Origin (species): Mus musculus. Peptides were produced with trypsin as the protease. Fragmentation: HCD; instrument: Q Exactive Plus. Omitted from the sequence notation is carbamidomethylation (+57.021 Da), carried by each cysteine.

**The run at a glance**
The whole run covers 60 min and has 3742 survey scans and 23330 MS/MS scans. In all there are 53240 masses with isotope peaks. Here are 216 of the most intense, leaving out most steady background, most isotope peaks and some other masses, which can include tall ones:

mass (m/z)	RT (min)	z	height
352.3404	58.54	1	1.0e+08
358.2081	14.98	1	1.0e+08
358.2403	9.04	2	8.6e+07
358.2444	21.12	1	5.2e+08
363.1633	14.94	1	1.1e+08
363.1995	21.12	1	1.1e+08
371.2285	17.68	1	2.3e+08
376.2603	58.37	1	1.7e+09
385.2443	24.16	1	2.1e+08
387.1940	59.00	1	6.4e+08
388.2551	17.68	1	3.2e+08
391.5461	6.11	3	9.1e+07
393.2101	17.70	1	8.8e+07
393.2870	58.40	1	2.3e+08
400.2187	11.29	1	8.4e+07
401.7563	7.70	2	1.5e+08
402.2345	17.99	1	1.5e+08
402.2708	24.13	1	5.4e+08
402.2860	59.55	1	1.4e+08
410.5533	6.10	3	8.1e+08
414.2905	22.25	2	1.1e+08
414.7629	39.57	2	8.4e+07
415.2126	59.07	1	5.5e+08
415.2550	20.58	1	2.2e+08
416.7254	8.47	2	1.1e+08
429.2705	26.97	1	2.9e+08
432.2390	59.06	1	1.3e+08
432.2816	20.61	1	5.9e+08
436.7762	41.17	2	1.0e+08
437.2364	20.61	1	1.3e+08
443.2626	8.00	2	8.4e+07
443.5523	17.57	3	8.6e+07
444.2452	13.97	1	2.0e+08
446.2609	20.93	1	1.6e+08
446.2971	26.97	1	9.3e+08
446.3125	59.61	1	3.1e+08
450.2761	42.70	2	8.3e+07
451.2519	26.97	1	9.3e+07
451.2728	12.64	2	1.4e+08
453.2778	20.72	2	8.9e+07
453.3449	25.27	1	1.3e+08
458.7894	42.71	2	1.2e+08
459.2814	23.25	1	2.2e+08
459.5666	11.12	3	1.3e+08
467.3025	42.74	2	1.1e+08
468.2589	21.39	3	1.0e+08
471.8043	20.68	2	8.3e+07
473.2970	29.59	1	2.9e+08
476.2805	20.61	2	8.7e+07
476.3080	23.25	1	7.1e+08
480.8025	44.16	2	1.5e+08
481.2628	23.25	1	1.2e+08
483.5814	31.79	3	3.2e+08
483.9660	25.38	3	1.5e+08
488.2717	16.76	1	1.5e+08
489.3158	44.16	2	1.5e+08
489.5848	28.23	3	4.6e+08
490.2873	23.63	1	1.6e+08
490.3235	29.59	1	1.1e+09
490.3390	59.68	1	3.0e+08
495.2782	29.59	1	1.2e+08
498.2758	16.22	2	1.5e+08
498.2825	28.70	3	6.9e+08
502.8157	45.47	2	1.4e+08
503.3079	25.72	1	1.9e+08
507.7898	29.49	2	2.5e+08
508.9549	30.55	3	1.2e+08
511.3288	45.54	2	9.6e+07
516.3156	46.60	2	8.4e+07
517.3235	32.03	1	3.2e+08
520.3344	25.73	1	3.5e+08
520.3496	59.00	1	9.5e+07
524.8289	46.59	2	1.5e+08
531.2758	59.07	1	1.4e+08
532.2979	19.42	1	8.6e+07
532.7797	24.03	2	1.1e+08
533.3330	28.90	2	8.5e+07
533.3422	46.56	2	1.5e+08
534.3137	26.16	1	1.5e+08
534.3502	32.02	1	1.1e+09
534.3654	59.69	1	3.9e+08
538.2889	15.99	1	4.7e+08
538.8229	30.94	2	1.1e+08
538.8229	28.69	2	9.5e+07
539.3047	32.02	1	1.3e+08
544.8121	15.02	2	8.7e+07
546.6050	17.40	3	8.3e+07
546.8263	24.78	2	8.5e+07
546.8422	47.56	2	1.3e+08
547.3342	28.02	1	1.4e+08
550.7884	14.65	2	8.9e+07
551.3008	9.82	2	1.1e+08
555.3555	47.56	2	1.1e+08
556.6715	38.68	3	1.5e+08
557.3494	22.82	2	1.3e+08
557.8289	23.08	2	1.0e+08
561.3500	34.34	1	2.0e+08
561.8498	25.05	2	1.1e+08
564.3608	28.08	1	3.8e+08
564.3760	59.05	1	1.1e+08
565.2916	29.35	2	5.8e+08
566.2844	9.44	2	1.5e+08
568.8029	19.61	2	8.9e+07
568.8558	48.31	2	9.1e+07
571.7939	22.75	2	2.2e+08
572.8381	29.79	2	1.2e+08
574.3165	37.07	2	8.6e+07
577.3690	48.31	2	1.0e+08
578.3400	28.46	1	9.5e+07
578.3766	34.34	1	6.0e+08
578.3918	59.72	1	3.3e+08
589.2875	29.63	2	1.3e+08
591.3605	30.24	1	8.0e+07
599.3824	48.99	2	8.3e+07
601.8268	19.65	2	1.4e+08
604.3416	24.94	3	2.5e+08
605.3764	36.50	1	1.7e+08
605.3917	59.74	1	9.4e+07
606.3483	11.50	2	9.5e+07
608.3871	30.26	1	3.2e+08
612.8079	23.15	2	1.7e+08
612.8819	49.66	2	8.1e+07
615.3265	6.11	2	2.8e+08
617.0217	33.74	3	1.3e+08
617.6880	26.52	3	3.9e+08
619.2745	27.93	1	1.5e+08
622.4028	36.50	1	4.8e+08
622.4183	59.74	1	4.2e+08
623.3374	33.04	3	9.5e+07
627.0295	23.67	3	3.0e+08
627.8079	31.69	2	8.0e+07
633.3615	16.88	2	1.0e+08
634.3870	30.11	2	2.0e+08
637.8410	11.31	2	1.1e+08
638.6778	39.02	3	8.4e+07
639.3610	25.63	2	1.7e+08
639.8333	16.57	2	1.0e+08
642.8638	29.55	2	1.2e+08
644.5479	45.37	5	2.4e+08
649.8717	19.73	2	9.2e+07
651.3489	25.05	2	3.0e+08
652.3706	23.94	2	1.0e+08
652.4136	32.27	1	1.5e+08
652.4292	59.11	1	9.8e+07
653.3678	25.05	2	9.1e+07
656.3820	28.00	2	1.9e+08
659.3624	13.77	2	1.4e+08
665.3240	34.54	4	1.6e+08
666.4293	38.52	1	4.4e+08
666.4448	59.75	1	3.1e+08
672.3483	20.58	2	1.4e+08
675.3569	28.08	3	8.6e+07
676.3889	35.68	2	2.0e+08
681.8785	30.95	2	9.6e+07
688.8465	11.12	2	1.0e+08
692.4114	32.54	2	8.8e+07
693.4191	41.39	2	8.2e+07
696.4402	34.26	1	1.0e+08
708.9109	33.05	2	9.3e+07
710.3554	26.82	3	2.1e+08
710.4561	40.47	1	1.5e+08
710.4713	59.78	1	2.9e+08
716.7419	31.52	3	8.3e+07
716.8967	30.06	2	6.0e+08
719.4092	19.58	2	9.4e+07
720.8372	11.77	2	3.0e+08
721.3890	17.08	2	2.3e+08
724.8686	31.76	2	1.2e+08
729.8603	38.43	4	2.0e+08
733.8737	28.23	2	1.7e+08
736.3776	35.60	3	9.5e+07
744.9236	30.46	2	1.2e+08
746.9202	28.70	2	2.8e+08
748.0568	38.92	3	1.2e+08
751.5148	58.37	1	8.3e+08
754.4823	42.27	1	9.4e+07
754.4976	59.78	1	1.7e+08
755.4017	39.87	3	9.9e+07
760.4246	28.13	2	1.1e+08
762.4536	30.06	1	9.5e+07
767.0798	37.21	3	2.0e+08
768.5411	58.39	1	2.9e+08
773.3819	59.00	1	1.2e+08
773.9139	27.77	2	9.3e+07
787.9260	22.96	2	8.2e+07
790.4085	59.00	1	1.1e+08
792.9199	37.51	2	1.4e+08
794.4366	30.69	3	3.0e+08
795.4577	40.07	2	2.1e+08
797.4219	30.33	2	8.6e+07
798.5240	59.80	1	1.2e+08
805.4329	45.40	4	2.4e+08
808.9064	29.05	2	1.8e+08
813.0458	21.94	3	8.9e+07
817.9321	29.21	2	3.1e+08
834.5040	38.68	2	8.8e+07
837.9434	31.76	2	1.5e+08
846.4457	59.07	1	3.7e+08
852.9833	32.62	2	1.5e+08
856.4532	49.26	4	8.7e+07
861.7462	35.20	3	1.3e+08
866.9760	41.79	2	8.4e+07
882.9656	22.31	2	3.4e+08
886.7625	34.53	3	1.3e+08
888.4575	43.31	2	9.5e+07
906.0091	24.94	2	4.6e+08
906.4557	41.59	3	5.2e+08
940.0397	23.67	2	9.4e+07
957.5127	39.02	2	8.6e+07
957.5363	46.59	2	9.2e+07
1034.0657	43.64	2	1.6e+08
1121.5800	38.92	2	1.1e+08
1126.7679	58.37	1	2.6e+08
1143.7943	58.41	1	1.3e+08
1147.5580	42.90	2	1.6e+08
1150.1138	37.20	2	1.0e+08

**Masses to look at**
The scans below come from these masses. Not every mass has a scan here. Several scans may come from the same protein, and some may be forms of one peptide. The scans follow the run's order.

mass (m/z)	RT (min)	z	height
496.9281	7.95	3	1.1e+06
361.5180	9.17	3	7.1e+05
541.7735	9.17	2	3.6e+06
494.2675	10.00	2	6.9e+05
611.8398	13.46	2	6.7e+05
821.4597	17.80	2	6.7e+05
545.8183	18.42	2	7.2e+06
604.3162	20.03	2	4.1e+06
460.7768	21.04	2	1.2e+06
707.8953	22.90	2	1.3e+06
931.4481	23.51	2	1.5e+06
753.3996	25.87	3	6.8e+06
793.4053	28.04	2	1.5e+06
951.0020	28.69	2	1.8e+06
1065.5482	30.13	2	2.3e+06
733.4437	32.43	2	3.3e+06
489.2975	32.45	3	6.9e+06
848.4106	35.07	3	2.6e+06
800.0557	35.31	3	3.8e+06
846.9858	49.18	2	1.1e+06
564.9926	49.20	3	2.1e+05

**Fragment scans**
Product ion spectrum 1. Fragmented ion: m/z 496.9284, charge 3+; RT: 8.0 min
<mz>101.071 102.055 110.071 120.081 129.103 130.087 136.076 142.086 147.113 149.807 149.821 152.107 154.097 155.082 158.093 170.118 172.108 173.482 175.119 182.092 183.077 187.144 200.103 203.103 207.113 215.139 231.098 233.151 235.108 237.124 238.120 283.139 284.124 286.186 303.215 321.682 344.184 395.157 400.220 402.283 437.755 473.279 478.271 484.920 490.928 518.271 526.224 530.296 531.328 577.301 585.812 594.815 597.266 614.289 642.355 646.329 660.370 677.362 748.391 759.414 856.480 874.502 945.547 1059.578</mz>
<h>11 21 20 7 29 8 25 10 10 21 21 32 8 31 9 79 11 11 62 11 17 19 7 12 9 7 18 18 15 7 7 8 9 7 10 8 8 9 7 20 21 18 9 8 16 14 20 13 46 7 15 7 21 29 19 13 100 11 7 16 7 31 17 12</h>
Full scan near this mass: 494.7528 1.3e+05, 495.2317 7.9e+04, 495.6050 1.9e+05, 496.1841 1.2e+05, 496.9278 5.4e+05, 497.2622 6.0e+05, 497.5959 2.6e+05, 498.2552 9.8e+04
Assigned peaks: 660.370 y5 | 175.119 y1 | 531.328 y4 | 874.502 y6 | 102.055 Imm-E | 597.266 b6-H2O | 437.755 y6++ | 526.224 b5-H2O | 402.283 y3 | 642.355 y5-H2O | 473.279 y7++ | 231.098 int TE | 945.547 y7 | 183.077 b2-NH3 | 490.928 precursor-H2O+++ | 585.812 y9-H2O++ | 530.296 y8++ | 1059.578 y8 | 203.103 int TE-CO | 101.071 a1 | 172.108 a2 | 182.092 b2-H2O | 303.215 y2 | 284.124 b3-NH3 | 158.093 y1-NH3 | 321.682 y5-H2O++ | 344.184 int K(+86.04)E | 283.139 b3-H2O | 200.103 b2 | 594.815 y9++ | 400.220 int NAK(+86.04) | 286.186 y2-NH3
Rank 1: QATENAK(+86.04)EEVKR
Certainty: 0.90

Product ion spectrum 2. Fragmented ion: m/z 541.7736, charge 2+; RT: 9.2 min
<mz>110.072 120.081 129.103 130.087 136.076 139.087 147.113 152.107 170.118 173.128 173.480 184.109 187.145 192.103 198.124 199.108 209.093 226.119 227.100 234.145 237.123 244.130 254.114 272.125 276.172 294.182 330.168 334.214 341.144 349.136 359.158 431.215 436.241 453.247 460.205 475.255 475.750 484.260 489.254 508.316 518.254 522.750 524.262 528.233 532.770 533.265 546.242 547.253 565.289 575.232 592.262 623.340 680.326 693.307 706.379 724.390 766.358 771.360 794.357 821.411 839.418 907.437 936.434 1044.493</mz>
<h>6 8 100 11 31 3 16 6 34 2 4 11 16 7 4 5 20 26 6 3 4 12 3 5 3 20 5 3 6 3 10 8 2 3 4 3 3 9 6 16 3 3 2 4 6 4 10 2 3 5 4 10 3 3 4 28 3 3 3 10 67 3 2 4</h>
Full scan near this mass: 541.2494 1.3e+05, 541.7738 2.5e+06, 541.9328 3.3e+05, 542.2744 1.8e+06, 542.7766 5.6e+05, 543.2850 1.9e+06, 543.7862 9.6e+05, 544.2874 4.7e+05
Assigned peaks: 129.103 y1-H2O | 839.418 y6 | 724.390 y5 | 226.119 b2-H2O | 294.182 y2 | 508.316 y3 | 147.113 y1 | 244.130 b2 | 130.087 y1-NH3 | 359.158 b3 | 623.340 y4 | 821.411 y6-H2O | 546.242 int DTDK(+86.04) | 484.260 y7++ | 120.081 Imm-F | 431.215 int TDK(+86.04) | 532.770 precursor-H2O++ | 227.100 b2-NH3 | 341.144 b3-H2O | 575.232 b5 | 330.168 int DK(+86.04) | 533.265 precursor-NH3++ | 460.205 b4 | 706.379 y5-H2O | 475.750 y7-NH3++ | 475.255 y7-H2O++ | 771.360 b6-H2O | 276.172 y2-H2O | 936.434 b7
Rank 1: DKDTDK(+86.04)FK
Certainty: 0.90

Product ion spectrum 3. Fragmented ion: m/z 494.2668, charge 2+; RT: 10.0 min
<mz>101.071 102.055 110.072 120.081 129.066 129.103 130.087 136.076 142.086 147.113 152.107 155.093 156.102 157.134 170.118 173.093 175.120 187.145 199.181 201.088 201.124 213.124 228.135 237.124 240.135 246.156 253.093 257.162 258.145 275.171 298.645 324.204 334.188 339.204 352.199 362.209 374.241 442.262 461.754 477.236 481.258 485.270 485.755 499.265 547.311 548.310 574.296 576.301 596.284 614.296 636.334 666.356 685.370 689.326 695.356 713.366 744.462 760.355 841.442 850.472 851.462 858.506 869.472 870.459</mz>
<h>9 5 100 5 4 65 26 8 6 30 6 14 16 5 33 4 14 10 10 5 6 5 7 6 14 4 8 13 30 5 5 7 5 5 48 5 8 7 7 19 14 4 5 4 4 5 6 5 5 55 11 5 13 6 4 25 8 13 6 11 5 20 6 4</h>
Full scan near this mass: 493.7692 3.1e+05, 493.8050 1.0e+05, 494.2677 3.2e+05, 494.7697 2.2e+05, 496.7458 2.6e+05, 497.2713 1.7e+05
Assigned peaks: 110.072 Imm-H | 129.103 y1-H2O | 614.296 b4 | 352.199 b2 | 258.145 y2-NH3 | 147.113 y1 | 130.087 y1-NH3 | 713.366 b5 | 477.236 int K(+86.04)FD | 481.258 b3-H2O | 685.370 a5 | 257.162 y2-H2O | 636.334 y5 | 850.472 y6 | 101.071 Imm-Q | 374.241 y3 | 324.204 a2 | 228.135 int VQ | 275.171 y2 | 596.284 b4-H2O | 120.081 Imm-F | 485.755 precursor-NH3++ | 576.301 int K(+86.04)FDV | 334.188 b2-H2O | 298.645 b4-H2O++ | 362.209 int K(+86.04)F | 499.265 b3 | 485.270 precursor-H2O++ | 695.356 b5-H2O
Rank 1: HK(+86.04)FDVQK
Certainty: 0.90

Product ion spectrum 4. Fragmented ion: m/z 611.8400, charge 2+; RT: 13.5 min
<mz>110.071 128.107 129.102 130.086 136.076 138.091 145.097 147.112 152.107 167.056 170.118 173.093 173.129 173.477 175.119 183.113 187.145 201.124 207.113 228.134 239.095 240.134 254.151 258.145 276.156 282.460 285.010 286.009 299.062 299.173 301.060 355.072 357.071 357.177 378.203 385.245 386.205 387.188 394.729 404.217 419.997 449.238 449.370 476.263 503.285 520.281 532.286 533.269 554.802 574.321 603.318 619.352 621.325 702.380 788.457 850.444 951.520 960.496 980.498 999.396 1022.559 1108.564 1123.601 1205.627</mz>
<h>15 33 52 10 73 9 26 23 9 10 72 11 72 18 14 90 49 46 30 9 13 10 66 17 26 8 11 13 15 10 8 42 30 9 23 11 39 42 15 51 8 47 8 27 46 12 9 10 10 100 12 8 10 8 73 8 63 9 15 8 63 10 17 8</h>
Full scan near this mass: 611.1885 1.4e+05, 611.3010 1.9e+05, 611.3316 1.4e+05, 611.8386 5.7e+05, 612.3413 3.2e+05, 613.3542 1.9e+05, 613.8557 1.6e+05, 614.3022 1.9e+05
Assigned peaks: 574.321 y5 | 183.113 b2-H2O | 788.457 y6 | 136.076 Imm-Y | 173.129 a2 | 254.151 b3-H2O | 951.520 y7 | 1022.559 y8 | 129.102 y1-H2O | 404.217 y3 | 449.238 int AYK(+86.04) | 201.124 b2 | 503.285 y4 | 387.188 y3-NH3 | 386.205 y3-H2O | 476.263 y7++ | 145.097 int TA-CO | 276.156 y2 | 378.203 int YK(+86.04) | 147.112 y1 | 1123.601 y9 | 258.145 y2-H2O | 394.729 y6++ | 603.318 precursor-NH3++ | 520.281 int AYK(+86.04)A | 385.245 int K(+86.04)AV | 173.093 int TA | 130.086 y1-NH3 | 299.173 int AVQ | 357.177 int VQE | 228.134 int VQ | 702.380 b6-H2O
Rank 1: VTAYK(+86.04)AVQEK
Certainty: 0.90

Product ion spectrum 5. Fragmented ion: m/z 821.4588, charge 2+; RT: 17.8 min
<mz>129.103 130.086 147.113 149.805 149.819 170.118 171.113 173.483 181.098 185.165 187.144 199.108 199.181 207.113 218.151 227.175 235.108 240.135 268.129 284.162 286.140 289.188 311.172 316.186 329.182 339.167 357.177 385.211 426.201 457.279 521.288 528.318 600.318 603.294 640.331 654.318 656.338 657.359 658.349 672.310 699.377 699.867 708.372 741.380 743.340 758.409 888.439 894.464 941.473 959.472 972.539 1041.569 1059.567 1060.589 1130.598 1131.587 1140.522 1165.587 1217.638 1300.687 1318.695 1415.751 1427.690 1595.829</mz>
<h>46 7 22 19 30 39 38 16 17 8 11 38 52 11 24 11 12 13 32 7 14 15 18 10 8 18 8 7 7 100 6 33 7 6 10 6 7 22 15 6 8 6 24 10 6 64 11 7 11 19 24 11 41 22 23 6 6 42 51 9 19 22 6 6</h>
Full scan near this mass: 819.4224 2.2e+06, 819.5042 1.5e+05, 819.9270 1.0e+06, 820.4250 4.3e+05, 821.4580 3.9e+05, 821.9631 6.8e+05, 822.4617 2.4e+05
Assigned peaks: 457.279 y5 | 758.409 y8 | 199.181 a2 | 1217.638 y12 | 129.103 y1-H2O | 1059.567 y10 | 199.108 int PT | 171.113 int PT-CO | 528.318 y6 | 268.129 int PTS-H2O | 218.151 y2 | 972.539 y9 | 708.372 y14++ | 1130.598 y11 | 147.113 y1 | 1415.751 y14 | 657.359 y7 | 1318.695 y13 | 311.172 int APAA | 181.098 int PT-H2O | 289.188 y3 | 286.140 int PTS | 240.135 int APA | 1041.569 y10-H2O | 227.175 b2 | 741.380 y8-NH3 | 316.186 int K(+86.04)T | 640.331 y7-NH3 | 1300.687 y13-H2O | 357.177 int PTSA | 699.377 y14-H2O++ | 600.318 y12-H2O++ | 130.086 y1-NH3 | 521.288 y10-H2O++ | 699.867 y14-NH3++
Rank 1: IIPTSASK(+86.04)TEAPAAAK
Certainty: 0.90

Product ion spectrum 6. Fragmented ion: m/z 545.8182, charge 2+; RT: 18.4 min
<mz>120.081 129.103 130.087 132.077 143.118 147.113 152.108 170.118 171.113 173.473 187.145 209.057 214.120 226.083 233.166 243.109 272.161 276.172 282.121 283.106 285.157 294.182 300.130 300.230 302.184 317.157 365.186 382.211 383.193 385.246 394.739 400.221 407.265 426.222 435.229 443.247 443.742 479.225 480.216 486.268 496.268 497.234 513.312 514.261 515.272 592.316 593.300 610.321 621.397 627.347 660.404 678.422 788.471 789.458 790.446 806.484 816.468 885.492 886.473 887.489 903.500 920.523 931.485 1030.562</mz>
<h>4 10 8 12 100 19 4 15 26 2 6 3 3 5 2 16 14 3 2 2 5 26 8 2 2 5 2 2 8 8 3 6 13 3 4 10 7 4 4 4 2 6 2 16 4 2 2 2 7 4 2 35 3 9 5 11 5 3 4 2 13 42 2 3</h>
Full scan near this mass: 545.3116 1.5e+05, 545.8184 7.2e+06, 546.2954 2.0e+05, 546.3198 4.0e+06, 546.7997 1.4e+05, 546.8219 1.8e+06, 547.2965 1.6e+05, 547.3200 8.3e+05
Assigned peaks: 143.118 a2 | 920.523 y7 | 678.422 y5 | 294.182 y2 | 171.113 b2 | 147.113 y1 | 514.261 int NQGK(+86.04) | 243.109 int NQ | 272.161 int GK(+86.04) | 407.265 y3 | 903.500 y7-NH3 | 806.484 y6 | 129.103 y1-H2O | 789.458 y6-NH3 | 385.246 int GK(+86.04)I | 300.130 int NQG | 130.087 y1-NH3 | 621.397 y4 | 400.221 int QGK(+86.04) | 285.157 b3 | 120.081 Imm-F | 214.120 int VN | 276.172 y2-H2O
Rank 1: AVNQGK(+86.04)IFK
Certainty: 0.90

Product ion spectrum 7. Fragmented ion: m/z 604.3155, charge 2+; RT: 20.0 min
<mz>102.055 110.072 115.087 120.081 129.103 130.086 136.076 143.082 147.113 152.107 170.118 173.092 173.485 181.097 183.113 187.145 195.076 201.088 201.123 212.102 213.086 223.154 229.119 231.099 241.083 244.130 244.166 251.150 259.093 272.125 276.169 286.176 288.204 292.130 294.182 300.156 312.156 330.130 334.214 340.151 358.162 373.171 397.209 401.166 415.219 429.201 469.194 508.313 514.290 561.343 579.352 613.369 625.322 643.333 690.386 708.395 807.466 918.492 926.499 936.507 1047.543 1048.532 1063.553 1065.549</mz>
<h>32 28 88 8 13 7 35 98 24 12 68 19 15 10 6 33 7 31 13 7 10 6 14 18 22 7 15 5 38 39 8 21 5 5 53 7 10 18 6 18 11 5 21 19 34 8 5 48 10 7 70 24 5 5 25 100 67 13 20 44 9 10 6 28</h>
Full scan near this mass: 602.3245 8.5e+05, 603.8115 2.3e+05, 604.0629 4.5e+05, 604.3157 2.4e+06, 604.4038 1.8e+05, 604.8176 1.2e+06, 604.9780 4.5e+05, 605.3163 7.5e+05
Assigned peaks: 708.395 y5 | 143.082 b2 | 115.087 a2 | 579.352 y4 | 807.466 y6 | 294.182 y2 | 508.313 y3 | 936.507 y7 | 272.125 b3 | 259.093 int EE | 415.219 int EAK(+86.04) | 102.055 Imm-E | 201.088 int AE | 1065.549 y8 | 690.386 y5-H2O | 147.113 y1 | 241.083 int EE-H2O | 397.209 int EAK(+86.04)-H2O | 286.176 int AK(+86.04) | 401.166 b4 | 173.092 int AE-CO | 231.099 int EE-CO | 340.151 int EEV-H2O | 330.130 int AEE | 229.119 int EV | 129.103 y1-H2O | 201.123 int EV-CO | 918.492 y7-H2O | 358.162 int EEV | 514.290 int VEAK(+86.04) | 1048.532 y8-NH3 | 1047.543 y8-H2O | 429.201 int AEEV | 120.081 Imm-F | 276.169 y2-H2O | 130.086 y1-NH3 | 300.156 int VEA | 244.130 a3 | 561.343 y4-H2O | 373.171 a4
Rank 1: AAEEVEAK(+86.04)FK
Certainty: 0.90

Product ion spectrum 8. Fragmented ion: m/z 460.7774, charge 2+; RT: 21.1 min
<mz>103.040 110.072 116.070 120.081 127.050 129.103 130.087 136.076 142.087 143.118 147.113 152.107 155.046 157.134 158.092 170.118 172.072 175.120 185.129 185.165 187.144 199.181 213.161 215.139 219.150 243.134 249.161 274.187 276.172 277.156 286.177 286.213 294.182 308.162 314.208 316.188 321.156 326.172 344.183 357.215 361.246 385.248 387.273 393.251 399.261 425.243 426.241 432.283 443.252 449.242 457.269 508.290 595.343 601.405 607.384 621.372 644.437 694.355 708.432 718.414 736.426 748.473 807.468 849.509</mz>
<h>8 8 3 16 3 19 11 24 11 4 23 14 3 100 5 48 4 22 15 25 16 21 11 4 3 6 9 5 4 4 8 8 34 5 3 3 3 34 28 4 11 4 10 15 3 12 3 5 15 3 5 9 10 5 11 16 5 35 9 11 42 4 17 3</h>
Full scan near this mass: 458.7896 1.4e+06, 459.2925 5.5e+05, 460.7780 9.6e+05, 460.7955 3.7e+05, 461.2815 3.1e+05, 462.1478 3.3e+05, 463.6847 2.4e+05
Assigned peaks: 157.134 a2 | 736.426 y5 | 147.113 y1 | 129.103 y1-H2O | 807.468 y6 | 120.081 Imm-F | 393.251 y3 | 185.129 b2 | 130.087 y1-NH3 | 718.414 y5-H2O | 607.384 y4 | 286.177 a3
Rank 1: LAEK(+86.04)FVK
Certainty: 0.65
Runners-up: LAEK(+86.04)VFK, 0.20
The peaks leave doubt about the order of one residue pair.

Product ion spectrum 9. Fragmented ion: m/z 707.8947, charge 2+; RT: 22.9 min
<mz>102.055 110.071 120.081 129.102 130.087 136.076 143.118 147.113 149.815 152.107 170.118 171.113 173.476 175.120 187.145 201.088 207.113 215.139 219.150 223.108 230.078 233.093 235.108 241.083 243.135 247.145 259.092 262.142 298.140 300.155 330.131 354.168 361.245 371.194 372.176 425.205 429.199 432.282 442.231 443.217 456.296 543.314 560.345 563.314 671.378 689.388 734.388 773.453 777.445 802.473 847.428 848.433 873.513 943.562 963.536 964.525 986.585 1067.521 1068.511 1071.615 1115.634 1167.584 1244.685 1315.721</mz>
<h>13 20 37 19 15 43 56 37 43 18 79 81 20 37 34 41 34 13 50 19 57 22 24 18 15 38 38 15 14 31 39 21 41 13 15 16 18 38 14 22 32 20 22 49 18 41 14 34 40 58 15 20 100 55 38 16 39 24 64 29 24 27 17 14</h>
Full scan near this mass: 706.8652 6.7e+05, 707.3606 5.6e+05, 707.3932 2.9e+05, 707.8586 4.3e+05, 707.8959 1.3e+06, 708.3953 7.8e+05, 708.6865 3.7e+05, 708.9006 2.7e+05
Assigned peaks: 873.513 y7 | 171.113 b2 | 802.473 y6 | 143.118 a2 | 689.388 y5 | 361.245 y2 | 986.585 y8 | 330.131 int AEE | 432.282 y3 | 147.113 y1 | 300.155 b3 | 1115.634 y9 | 443.217 int AEEL | 560.345 y4 | 354.168 int EEL-H2O | 543.314 y4-NH3 | 129.102 y1-H2O | 671.378 y5-H2O | 429.199 b4 | 1244.685 y10 | 372.176 int EEL | 130.087 y1-NH3 | 442.231 int ALEQ | 1315.721 y11 | 102.055 Imm-E | 371.194 int LEQ
Rank 1: VAEELALEQAK(+86.04)K
Certainty: 0.90

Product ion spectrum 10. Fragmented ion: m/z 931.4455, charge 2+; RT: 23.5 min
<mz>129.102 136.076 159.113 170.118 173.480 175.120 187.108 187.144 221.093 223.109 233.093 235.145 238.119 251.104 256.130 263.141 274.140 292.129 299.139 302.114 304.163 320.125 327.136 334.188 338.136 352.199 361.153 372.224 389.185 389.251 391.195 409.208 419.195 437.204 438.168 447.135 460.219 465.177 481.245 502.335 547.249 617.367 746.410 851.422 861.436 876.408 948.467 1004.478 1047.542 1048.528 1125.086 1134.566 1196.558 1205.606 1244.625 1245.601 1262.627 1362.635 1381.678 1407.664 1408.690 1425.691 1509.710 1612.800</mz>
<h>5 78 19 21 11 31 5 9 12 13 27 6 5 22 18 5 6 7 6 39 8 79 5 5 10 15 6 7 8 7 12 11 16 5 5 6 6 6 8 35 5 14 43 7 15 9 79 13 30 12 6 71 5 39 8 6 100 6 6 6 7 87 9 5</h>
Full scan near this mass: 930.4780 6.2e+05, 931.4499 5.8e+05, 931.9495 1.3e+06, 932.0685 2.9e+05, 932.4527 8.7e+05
Assigned peaks: 1262.627 y11 | 1425.691 y12 | 320.125 b3-H2O | 948.467 y7 | 136.076 Imm-Y | 1134.566 y9 | 746.410 y5 | 1205.606 y10 | 502.335 y3 | 175.120 y1 | 1047.542 y8 | 233.093 b2-H2O | 251.104 b2 | 159.113 int SV-CO | 256.130 int SSV-H2O | 419.195 b4-H2O | 861.436 y6 | 617.367 y4 | 223.109 a2 | 221.093 int YG | 409.208 a4 | 338.136 b3 | 1244.625 y11-H2O | 389.251 y2 | 292.129 int YGA | 372.224 y2-NH3 | 447.135 int SDED | 235.145 int VY-CO | 1245.601 y11-NH3 | 274.140 int SSV | 437.204 b4 | 187.108 int SV | 263.141 int VY
Rank 1: YSSVYGASVSDEDLK(+86.04)R
Certainty: 0.90

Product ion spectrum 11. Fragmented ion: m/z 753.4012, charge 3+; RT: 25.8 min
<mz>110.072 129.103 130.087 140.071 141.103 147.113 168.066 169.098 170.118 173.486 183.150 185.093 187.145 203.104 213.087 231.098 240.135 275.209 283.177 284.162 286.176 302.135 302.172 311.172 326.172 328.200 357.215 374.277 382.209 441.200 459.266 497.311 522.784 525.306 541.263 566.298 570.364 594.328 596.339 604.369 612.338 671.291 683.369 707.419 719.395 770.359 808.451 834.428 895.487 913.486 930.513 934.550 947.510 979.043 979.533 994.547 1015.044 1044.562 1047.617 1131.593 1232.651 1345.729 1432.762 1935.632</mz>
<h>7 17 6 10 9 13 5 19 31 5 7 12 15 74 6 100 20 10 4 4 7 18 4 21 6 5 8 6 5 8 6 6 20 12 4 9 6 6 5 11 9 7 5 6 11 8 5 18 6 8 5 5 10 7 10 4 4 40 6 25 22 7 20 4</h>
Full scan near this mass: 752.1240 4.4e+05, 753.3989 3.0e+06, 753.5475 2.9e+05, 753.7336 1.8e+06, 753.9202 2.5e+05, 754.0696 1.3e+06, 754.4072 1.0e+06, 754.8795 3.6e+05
Assigned peaks: 231.098 b2 | 203.104 a2 | 1044.562 y9 | 1131.593 y10 | 1232.651 y11 | 311.172 int APAA | 240.135 int APA | 1432.762 y13 | 522.784 y9++ | 169.098 int AP | 302.135 b3 | 834.428 y7 | 129.103 y1-H2O | 147.113 y1 | 525.306 int PAAAK(+86.04) | 185.093 int SP | 719.395 y6 | 604.369 y5 | 275.209 y2 | 947.510 y8 | 612.338 int PAAAK(+86.04)S | 141.103 int AP-CO | 566.298 y10++ | 441.200 int PLDD | 357.215 int AAK(+86.04) | 671.291 int PLDDTE | 979.043 y18++ | 286.176 int AK(+86.04) | 1345.729 y12 | 374.277 y3 | 130.087 y1-NH3 | 326.172 int PLD | 213.087 b2-H2O | 930.513 y17++ | 284.162 int K(+86.04)S-H2O | 302.172 int K(+86.04)S | 541.263 b6
Rank 1: TEAPAAAK(+86.04)SLTSPLDDTEVKK
Certainty: 0.90

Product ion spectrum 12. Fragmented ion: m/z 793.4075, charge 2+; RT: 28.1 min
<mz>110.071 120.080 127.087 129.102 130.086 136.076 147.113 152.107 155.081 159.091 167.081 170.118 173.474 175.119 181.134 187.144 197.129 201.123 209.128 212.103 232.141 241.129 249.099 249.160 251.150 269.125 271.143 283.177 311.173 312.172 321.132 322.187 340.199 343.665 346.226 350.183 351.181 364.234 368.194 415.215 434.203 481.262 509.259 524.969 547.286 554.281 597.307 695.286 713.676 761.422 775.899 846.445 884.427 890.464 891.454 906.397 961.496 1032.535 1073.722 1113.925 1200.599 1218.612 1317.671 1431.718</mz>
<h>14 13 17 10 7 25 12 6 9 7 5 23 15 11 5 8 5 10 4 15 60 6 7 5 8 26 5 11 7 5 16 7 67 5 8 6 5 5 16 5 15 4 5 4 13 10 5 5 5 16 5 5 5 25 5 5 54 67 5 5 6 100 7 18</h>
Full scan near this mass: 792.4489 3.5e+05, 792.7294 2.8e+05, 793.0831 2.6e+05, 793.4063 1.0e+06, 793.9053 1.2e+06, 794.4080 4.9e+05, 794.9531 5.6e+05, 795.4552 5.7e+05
Assigned peaks: 1218.612 y10 | 1032.535 y9 | 340.199 a5 | 232.141 y2 | 961.496 y8 | 269.125 b4 | 890.464 y7 | 1431.718 y13 | 127.087 a2 | 368.194 b5 | 761.422 y6 | 212.103 b3 | 434.203 y4 | 547.286 y5 | 175.119 y1 | 201.123 int IS | 554.281 b6 | 155.081 b2 | 159.091 Imm-W | 1317.671 y11 | 311.173 int PGGV | 1200.599 y10-H2O | 241.129 a4 | 350.183 b5-H2O
Rank 1: GPGGVWAAEK(+86.04)ISDGR
Certainty: 0.90

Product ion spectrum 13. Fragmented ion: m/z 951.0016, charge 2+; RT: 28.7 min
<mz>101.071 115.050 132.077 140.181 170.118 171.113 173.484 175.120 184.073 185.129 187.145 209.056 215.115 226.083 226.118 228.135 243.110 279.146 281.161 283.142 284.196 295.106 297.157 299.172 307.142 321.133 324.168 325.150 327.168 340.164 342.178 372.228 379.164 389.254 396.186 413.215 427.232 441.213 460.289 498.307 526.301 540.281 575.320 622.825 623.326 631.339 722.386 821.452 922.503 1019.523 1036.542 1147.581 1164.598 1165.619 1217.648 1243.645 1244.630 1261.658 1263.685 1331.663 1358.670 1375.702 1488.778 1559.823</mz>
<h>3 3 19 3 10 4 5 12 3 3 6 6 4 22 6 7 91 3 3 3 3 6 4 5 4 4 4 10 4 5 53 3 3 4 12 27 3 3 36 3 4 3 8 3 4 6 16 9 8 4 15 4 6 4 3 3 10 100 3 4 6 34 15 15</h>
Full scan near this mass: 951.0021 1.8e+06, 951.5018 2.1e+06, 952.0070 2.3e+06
Assigned peaks: 1261.658 y10 | 243.110 b2 | 342.178 b3 | 460.289 y3 | 1375.702 y11 | 413.215 b4 | 226.083 b2-NH3 | 722.386 y5 | 1559.823 y13 | 1488.778 y12 | 1036.542 y8 | 175.120 y1 | 396.186 b4-NH3 | 1244.630 y10-NH3 | 325.150 b3-NH3 | 821.452 y6 | 922.503 y7 | 575.320 y4 | 228.135 int QV | 1164.598 y9 | 226.118 int PQ | 631.339 y10++ | 1358.670 y11-NH3 | 299.172 int QVA | 340.164 int NPQ | 324.168 b3-H2O | 623.326 y10-NH3++ isotope | 1019.523 y8-NH3 | 389.254 y2 | 171.113 int VA | 1147.581 y9-NH3 | 526.301 b5 | 215.115 a2 | 1243.645 y10-H2O | 622.825 y10-NH3++ | 372.228 y2-NH3 | 185.129 int AL | 441.213 int PQNT | 498.307 a5 | 284.196 int VAL | 101.071 Imm-Q | 540.281 int PQNTV
Rank 1: NQVALNPQNTVFDAK(+86.04)R
Certainty: 0.90

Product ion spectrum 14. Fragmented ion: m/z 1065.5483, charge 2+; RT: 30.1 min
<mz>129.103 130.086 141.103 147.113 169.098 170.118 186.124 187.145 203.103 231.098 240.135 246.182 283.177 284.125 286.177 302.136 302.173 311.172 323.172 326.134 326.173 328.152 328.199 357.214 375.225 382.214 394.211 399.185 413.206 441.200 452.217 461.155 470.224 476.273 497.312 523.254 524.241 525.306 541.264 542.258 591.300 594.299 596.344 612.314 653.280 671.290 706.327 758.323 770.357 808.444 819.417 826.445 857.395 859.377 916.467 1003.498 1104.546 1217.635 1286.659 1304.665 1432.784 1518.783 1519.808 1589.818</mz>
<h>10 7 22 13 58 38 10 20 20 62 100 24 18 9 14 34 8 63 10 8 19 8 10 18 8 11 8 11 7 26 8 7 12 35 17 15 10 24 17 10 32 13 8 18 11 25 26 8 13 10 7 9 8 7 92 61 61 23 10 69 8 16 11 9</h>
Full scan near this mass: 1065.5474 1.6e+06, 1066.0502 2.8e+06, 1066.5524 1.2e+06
Against scan 11, the neutral mass is about 128.10 Da lighter. Recurring here: scan 11's b2, b3, b6 and y1. Shifted by that mass: that scan's y3 to 246.182 (y2 here), y5 to 476.273 (y4 here), y6 to 591.300 (y5 here), y7 to 706.327 (y6 here), y8 to 819.417 (y7 here).
Assigned peaks: 240.135 int APA | 916.467 y8 | 1304.665 y12 | 311.172 int APAA | 231.098 b2 | 1104.546 y10 | 1003.498 y9 | 169.098 int AP | 476.273 y4 | 302.136 b3 | 591.300 y5 | 441.200 int PLDD | 706.327 y6 | 671.290 int PLDDTE | 525.306 int PAAAK(+86.04) | 246.182 y2 | 1217.635 y11 | 141.103 int AP-CO | 203.103 a2 | 326.173 int PLD | 357.214 y3-H2O | 541.264 b6 | 1518.783 y13 | 523.254 b6-H2O | 286.177 int AK(+86.04) | 147.113 y1 | 470.224 b5 | 399.185 b4 | 1286.659 y12-H2O | 129.103 y1-H2O | 284.125 b3-H2O | 1589.818 y14 | 452.217 b5-H2O | 375.225 y3 | 302.173 int K(+86.04)S | 413.206 int SPLD | 130.086 y1-NH3 | 819.417 y7 | 461.155 int DDTE
Rank 1: TEAPAAAK(+86.04)SLTSPLDDTEVK
Certainty: 0.90

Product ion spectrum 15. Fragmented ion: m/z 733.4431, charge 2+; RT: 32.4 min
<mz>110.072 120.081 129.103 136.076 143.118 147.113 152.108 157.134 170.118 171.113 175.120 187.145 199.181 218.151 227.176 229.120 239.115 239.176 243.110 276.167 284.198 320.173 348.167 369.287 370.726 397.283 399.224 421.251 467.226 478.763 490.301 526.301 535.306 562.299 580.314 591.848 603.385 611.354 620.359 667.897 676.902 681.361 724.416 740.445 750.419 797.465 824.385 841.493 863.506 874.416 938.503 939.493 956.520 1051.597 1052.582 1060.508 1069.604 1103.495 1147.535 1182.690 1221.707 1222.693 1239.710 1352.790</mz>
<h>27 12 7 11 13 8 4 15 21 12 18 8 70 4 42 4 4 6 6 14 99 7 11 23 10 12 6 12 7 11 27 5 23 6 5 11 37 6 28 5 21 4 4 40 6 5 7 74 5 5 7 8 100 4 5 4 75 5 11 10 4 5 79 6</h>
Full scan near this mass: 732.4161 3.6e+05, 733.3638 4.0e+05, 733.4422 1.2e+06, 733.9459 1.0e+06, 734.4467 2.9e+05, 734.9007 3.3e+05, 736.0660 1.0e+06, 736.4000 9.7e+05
Assigned peaks: 956.520 y7 | 284.198 b3 | 1239.710 y10 | 1069.604 y8 | 841.493 y6 | 199.181 a2 | 227.176 b2 | 740.445 y5 | 603.385 y4 | 620.359 y10++ | 110.072 Imm-H | 490.301 y3 | 535.306 y8++ | 369.287 a4 | 676.902 y11++ | 175.120 y1 | 276.167 y2 | 143.118 int LG-CO | 397.283 b4 | 171.113 int LG | 421.251 y6++ | 478.763 y7++ | 591.848 y9++ | 1182.690 y9 | 939.493 y7-NH3 | 938.503 y7-H2O | 467.226 int LDTH | 611.354 y10-H2O++ | 1352.790 y11 | 399.224 int GLLD | 667.897 y11-H2O++ | 1222.693 y10-NH3 | 1052.582 y8-NH3 | 526.301 y8-H2O++ | 863.506 b8 | 239.115 int TH | 1221.707 y10-H2O | 1051.597 y8-H2O | 229.120 int LD
Rank 1: ILGLLDTHLK(+86.04)TR
Certainty: 0.90

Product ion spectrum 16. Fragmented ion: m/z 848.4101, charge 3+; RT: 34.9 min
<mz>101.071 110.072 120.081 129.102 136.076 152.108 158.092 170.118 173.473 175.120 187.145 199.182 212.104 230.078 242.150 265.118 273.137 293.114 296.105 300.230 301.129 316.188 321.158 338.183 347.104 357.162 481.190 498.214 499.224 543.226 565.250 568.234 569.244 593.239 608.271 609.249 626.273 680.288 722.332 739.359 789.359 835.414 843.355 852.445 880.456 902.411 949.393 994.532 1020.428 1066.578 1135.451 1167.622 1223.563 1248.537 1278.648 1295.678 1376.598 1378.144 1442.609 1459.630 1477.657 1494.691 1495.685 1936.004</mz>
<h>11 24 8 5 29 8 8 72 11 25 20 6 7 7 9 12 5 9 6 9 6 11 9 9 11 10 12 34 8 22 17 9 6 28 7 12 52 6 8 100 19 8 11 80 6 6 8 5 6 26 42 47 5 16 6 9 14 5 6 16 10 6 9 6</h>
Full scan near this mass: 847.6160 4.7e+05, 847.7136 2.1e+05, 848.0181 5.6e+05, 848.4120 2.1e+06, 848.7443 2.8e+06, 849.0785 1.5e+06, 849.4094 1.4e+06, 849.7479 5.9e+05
Assigned peaks: 739.359 y5 | 852.445 y6 | 626.273 y4 | 1167.622 y8 | 1135.451 b9 | 498.214 y3 | 136.076 Imm-Y | 593.239 b4 | 1066.578 y7 | 175.120 y1 | 110.072 Imm-H | 543.226 int PVCAD | 789.359 b6 | 565.250 int LQCY | 1459.630 b12-H2O | 1248.537 b10 | 1376.598 b11 | 481.190 y3-NH3 | 609.249 y4-NH3 | 265.118 a2 | 347.104 int CAD | 316.188 int TK(+86.04) | 101.071 Imm-Q | 1477.657 b12 | 357.162 int PVC | 242.150 int LQ | 338.183 y2 | 1295.678 y9 | 568.234 b9++ | 321.158 y2-NH3 | 293.114 b2 | 835.414 y6-NH3 | 949.393 b7 | 722.332 y5-NH3 | 158.092 y1-NH3 | 1278.648 y9-NH3 | 680.288 b11-NH3++ | 301.129 int YH | 1020.428 b8 | 273.137 int YH-CO
Rank 1: YEYHPVCADLQTK(+86.04)ILQCYR
Certainty: 0.90

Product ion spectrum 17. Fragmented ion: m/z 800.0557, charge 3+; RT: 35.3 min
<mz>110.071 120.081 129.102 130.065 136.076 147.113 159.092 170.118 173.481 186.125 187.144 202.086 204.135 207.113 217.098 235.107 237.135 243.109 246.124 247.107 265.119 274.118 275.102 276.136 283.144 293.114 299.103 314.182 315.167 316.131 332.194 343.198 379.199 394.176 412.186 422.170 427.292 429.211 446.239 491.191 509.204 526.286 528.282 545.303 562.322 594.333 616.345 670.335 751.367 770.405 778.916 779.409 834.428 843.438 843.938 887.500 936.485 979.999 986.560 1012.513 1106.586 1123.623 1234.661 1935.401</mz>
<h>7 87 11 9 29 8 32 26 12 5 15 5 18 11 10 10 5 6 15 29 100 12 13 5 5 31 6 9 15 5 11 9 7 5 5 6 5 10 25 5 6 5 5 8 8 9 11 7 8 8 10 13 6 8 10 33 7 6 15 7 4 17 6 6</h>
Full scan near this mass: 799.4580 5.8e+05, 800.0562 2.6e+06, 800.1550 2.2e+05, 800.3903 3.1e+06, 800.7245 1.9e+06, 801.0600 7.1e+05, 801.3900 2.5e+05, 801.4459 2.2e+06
Assigned peaks: 265.119 a2 | 120.081 Imm-F | 887.500 y8 | 159.092 Imm-W | 293.114 b2 | 136.076 Imm-Y | 446.239 y4 | 204.135 y2 | 1123.623 y10 | 986.560 y9 | 246.124 int SW-CO | 315.167 y3-NH3 | 275.102 b2-H2O | 274.118 int SW | 616.345 y6 | 332.194 y3 | 207.113 int FS-CO | 129.102 y1-H2O | 778.916 y14++ | 235.107 int FS | 843.938 y15++ isotope | 429.211 y4-NH3 | 217.098 int FS-H2O | 314.182 y3-H2O | 343.198 int GK(+86.04)A | 562.322 y10++ | 770.405 y14-NH3++ | 843.438 y15++ | 147.113 y1 | 545.303 y5 | 110.071 Imm-H | 936.485 y16++ | 979.999 y17++ | 834.428 y15-H2O++ | 243.109 int NQ | 509.204 b4-H2O | 1234.661 y11-NH3 | 422.170 b3-H2O | 528.282 y5-NH3 | 412.186 a3 | 237.135 int HV | 186.125 y2-H2O | 276.136 int FQ | 316.131 int WE | 1106.586 y10-NH3
Rank 1: EYFSWEGTFQHVGK(+86.04)AVNQGK
Certainty: 0.90

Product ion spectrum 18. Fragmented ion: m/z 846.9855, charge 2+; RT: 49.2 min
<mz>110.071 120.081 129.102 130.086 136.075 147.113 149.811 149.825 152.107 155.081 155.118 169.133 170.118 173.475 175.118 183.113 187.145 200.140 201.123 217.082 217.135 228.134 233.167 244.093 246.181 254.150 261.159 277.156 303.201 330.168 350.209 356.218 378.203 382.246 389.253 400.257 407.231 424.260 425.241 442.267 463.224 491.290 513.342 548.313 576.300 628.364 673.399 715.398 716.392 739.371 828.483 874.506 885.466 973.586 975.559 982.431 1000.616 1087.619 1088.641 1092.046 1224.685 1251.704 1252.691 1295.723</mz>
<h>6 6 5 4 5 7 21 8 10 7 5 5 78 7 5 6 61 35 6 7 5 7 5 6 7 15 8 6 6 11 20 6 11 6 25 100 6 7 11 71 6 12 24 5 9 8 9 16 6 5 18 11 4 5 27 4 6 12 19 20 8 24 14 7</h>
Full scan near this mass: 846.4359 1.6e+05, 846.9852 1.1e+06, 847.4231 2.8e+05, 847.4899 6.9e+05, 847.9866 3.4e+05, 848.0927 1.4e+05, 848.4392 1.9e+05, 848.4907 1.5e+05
Assigned peaks: 400.257 y4 | 442.267 b3 | 200.140 a2 | 975.559 y9 | 1251.704 y11 | 513.342 y5 | 350.209 int K(+86.04)Y-CO | 1088.641 y10 | 828.483 y8 | 715.398 y7 | 254.150 int PGV | 491.290 int LK(+86.04)Y | 425.241 b3-NH3 | 378.203 int K(+86.04)Y | 261.159 int LF | 628.364 y6 | 424.260 b3-H2O | 155.081 int PG | 228.134 b2 | 147.113 y1 | 246.181 y2 | 120.081 Imm-F | 277.156 int YL | 303.201 y3 | 382.246 y4-H2O | 183.113 int LS-H2O | 201.123 int LS | 129.102 y1-H2O | 136.075 Imm-Y | 233.167 int LF-CO | 130.086 y1-NH3
Rank 1: NLK(+86.04)YLFLSDLPGVK
Certainty: 0.90

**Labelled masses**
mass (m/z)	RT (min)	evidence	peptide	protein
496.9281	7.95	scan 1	QATENAK(+86.04)EEVKR	Eef1g
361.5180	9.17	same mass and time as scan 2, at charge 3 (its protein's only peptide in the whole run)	DKDTDK(+86.04)FK	Eif4h (rests on one peptide)
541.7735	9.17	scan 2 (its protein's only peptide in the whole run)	DKDTDK(+86.04)FK	Eif4h (rests on one peptide)
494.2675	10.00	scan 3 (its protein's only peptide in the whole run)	HK(+86.04)FDVQK	Hbs1l (rests on one peptide)
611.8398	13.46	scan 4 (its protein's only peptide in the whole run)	VTAYK(+86.04)AVQEK	Thrap3 (rests on one peptide)
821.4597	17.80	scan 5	IIPTSASK(+86.04)TEAPAAAK	Vapb
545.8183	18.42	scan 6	AVNQGK(+86.04)IFK	Eef1g
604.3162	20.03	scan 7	AAEEVEAK(+86.04)FK	Chchd3
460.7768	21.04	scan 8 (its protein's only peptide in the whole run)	LAEK(+86.04)FVK (uncertain)	Gle1 (or a close relative), if the peptide is right (rests on one peptide)
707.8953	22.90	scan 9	VAEELALEQAK(+86.04)K	Chchd3
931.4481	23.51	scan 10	YSSVYGASVSDEDLK(+86.04)R	Chchd3
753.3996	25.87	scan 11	TEAPAAAK(+86.04)SLTSPLDDTEVKK	Vapb
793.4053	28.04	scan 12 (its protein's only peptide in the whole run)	GPGGVWAAEK(+86.04)ISDGR	Saa1 (rests on one peptide)
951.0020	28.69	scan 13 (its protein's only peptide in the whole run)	NQVALNPQNTVFDAK(+86.04)R	Hspa1a (or a close relative) (rests on one peptide)
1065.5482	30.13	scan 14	TEAPAAAK(+86.04)SLTSPLDDTEVK	Vapb
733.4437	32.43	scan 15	ILGLLDTHLK(+86.04)TR	Eef1g
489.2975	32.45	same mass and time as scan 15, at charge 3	ILGLLDTHLK(+86.04)TR	Eef1g
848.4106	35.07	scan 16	YEYHPVCADLQTK(+86.04)ILQCYR	Chchd3
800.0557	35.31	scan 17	EYFSWEGTFQHVGK(+86.04)AVNQGK	Eef1g
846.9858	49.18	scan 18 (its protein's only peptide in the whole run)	NLK(+86.04)YLFLSDLPGVK	Dmac2l (rests on one peptide)
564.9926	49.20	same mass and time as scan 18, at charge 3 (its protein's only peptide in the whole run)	NLK(+86.04)YLFLSDLPGVK	Dmac2l (rests on one peptide)

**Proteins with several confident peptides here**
- Scans 1, 6, 15 and 17: 4 peptides of Elongation factor 1-gamma (Eef1g, Q9D8N0). These scans cover residues 126-149 and 415-437 of its 437 residues.
- Scans 5, 11 and 14: 3 peptides of Vesicle-associated membrane protein-associated protein B (Vapb, Q9QY76). These scans cover residues 140-168 of its 243 residues.
- Scans 7, 9, 10 and 16: 4 peptides of MICOS complex subunit Mic19 (Chchd3, Q9CRB9). These scans cover residues 49-64, 66-77, 166-175 and 177-195 of its 227 residues.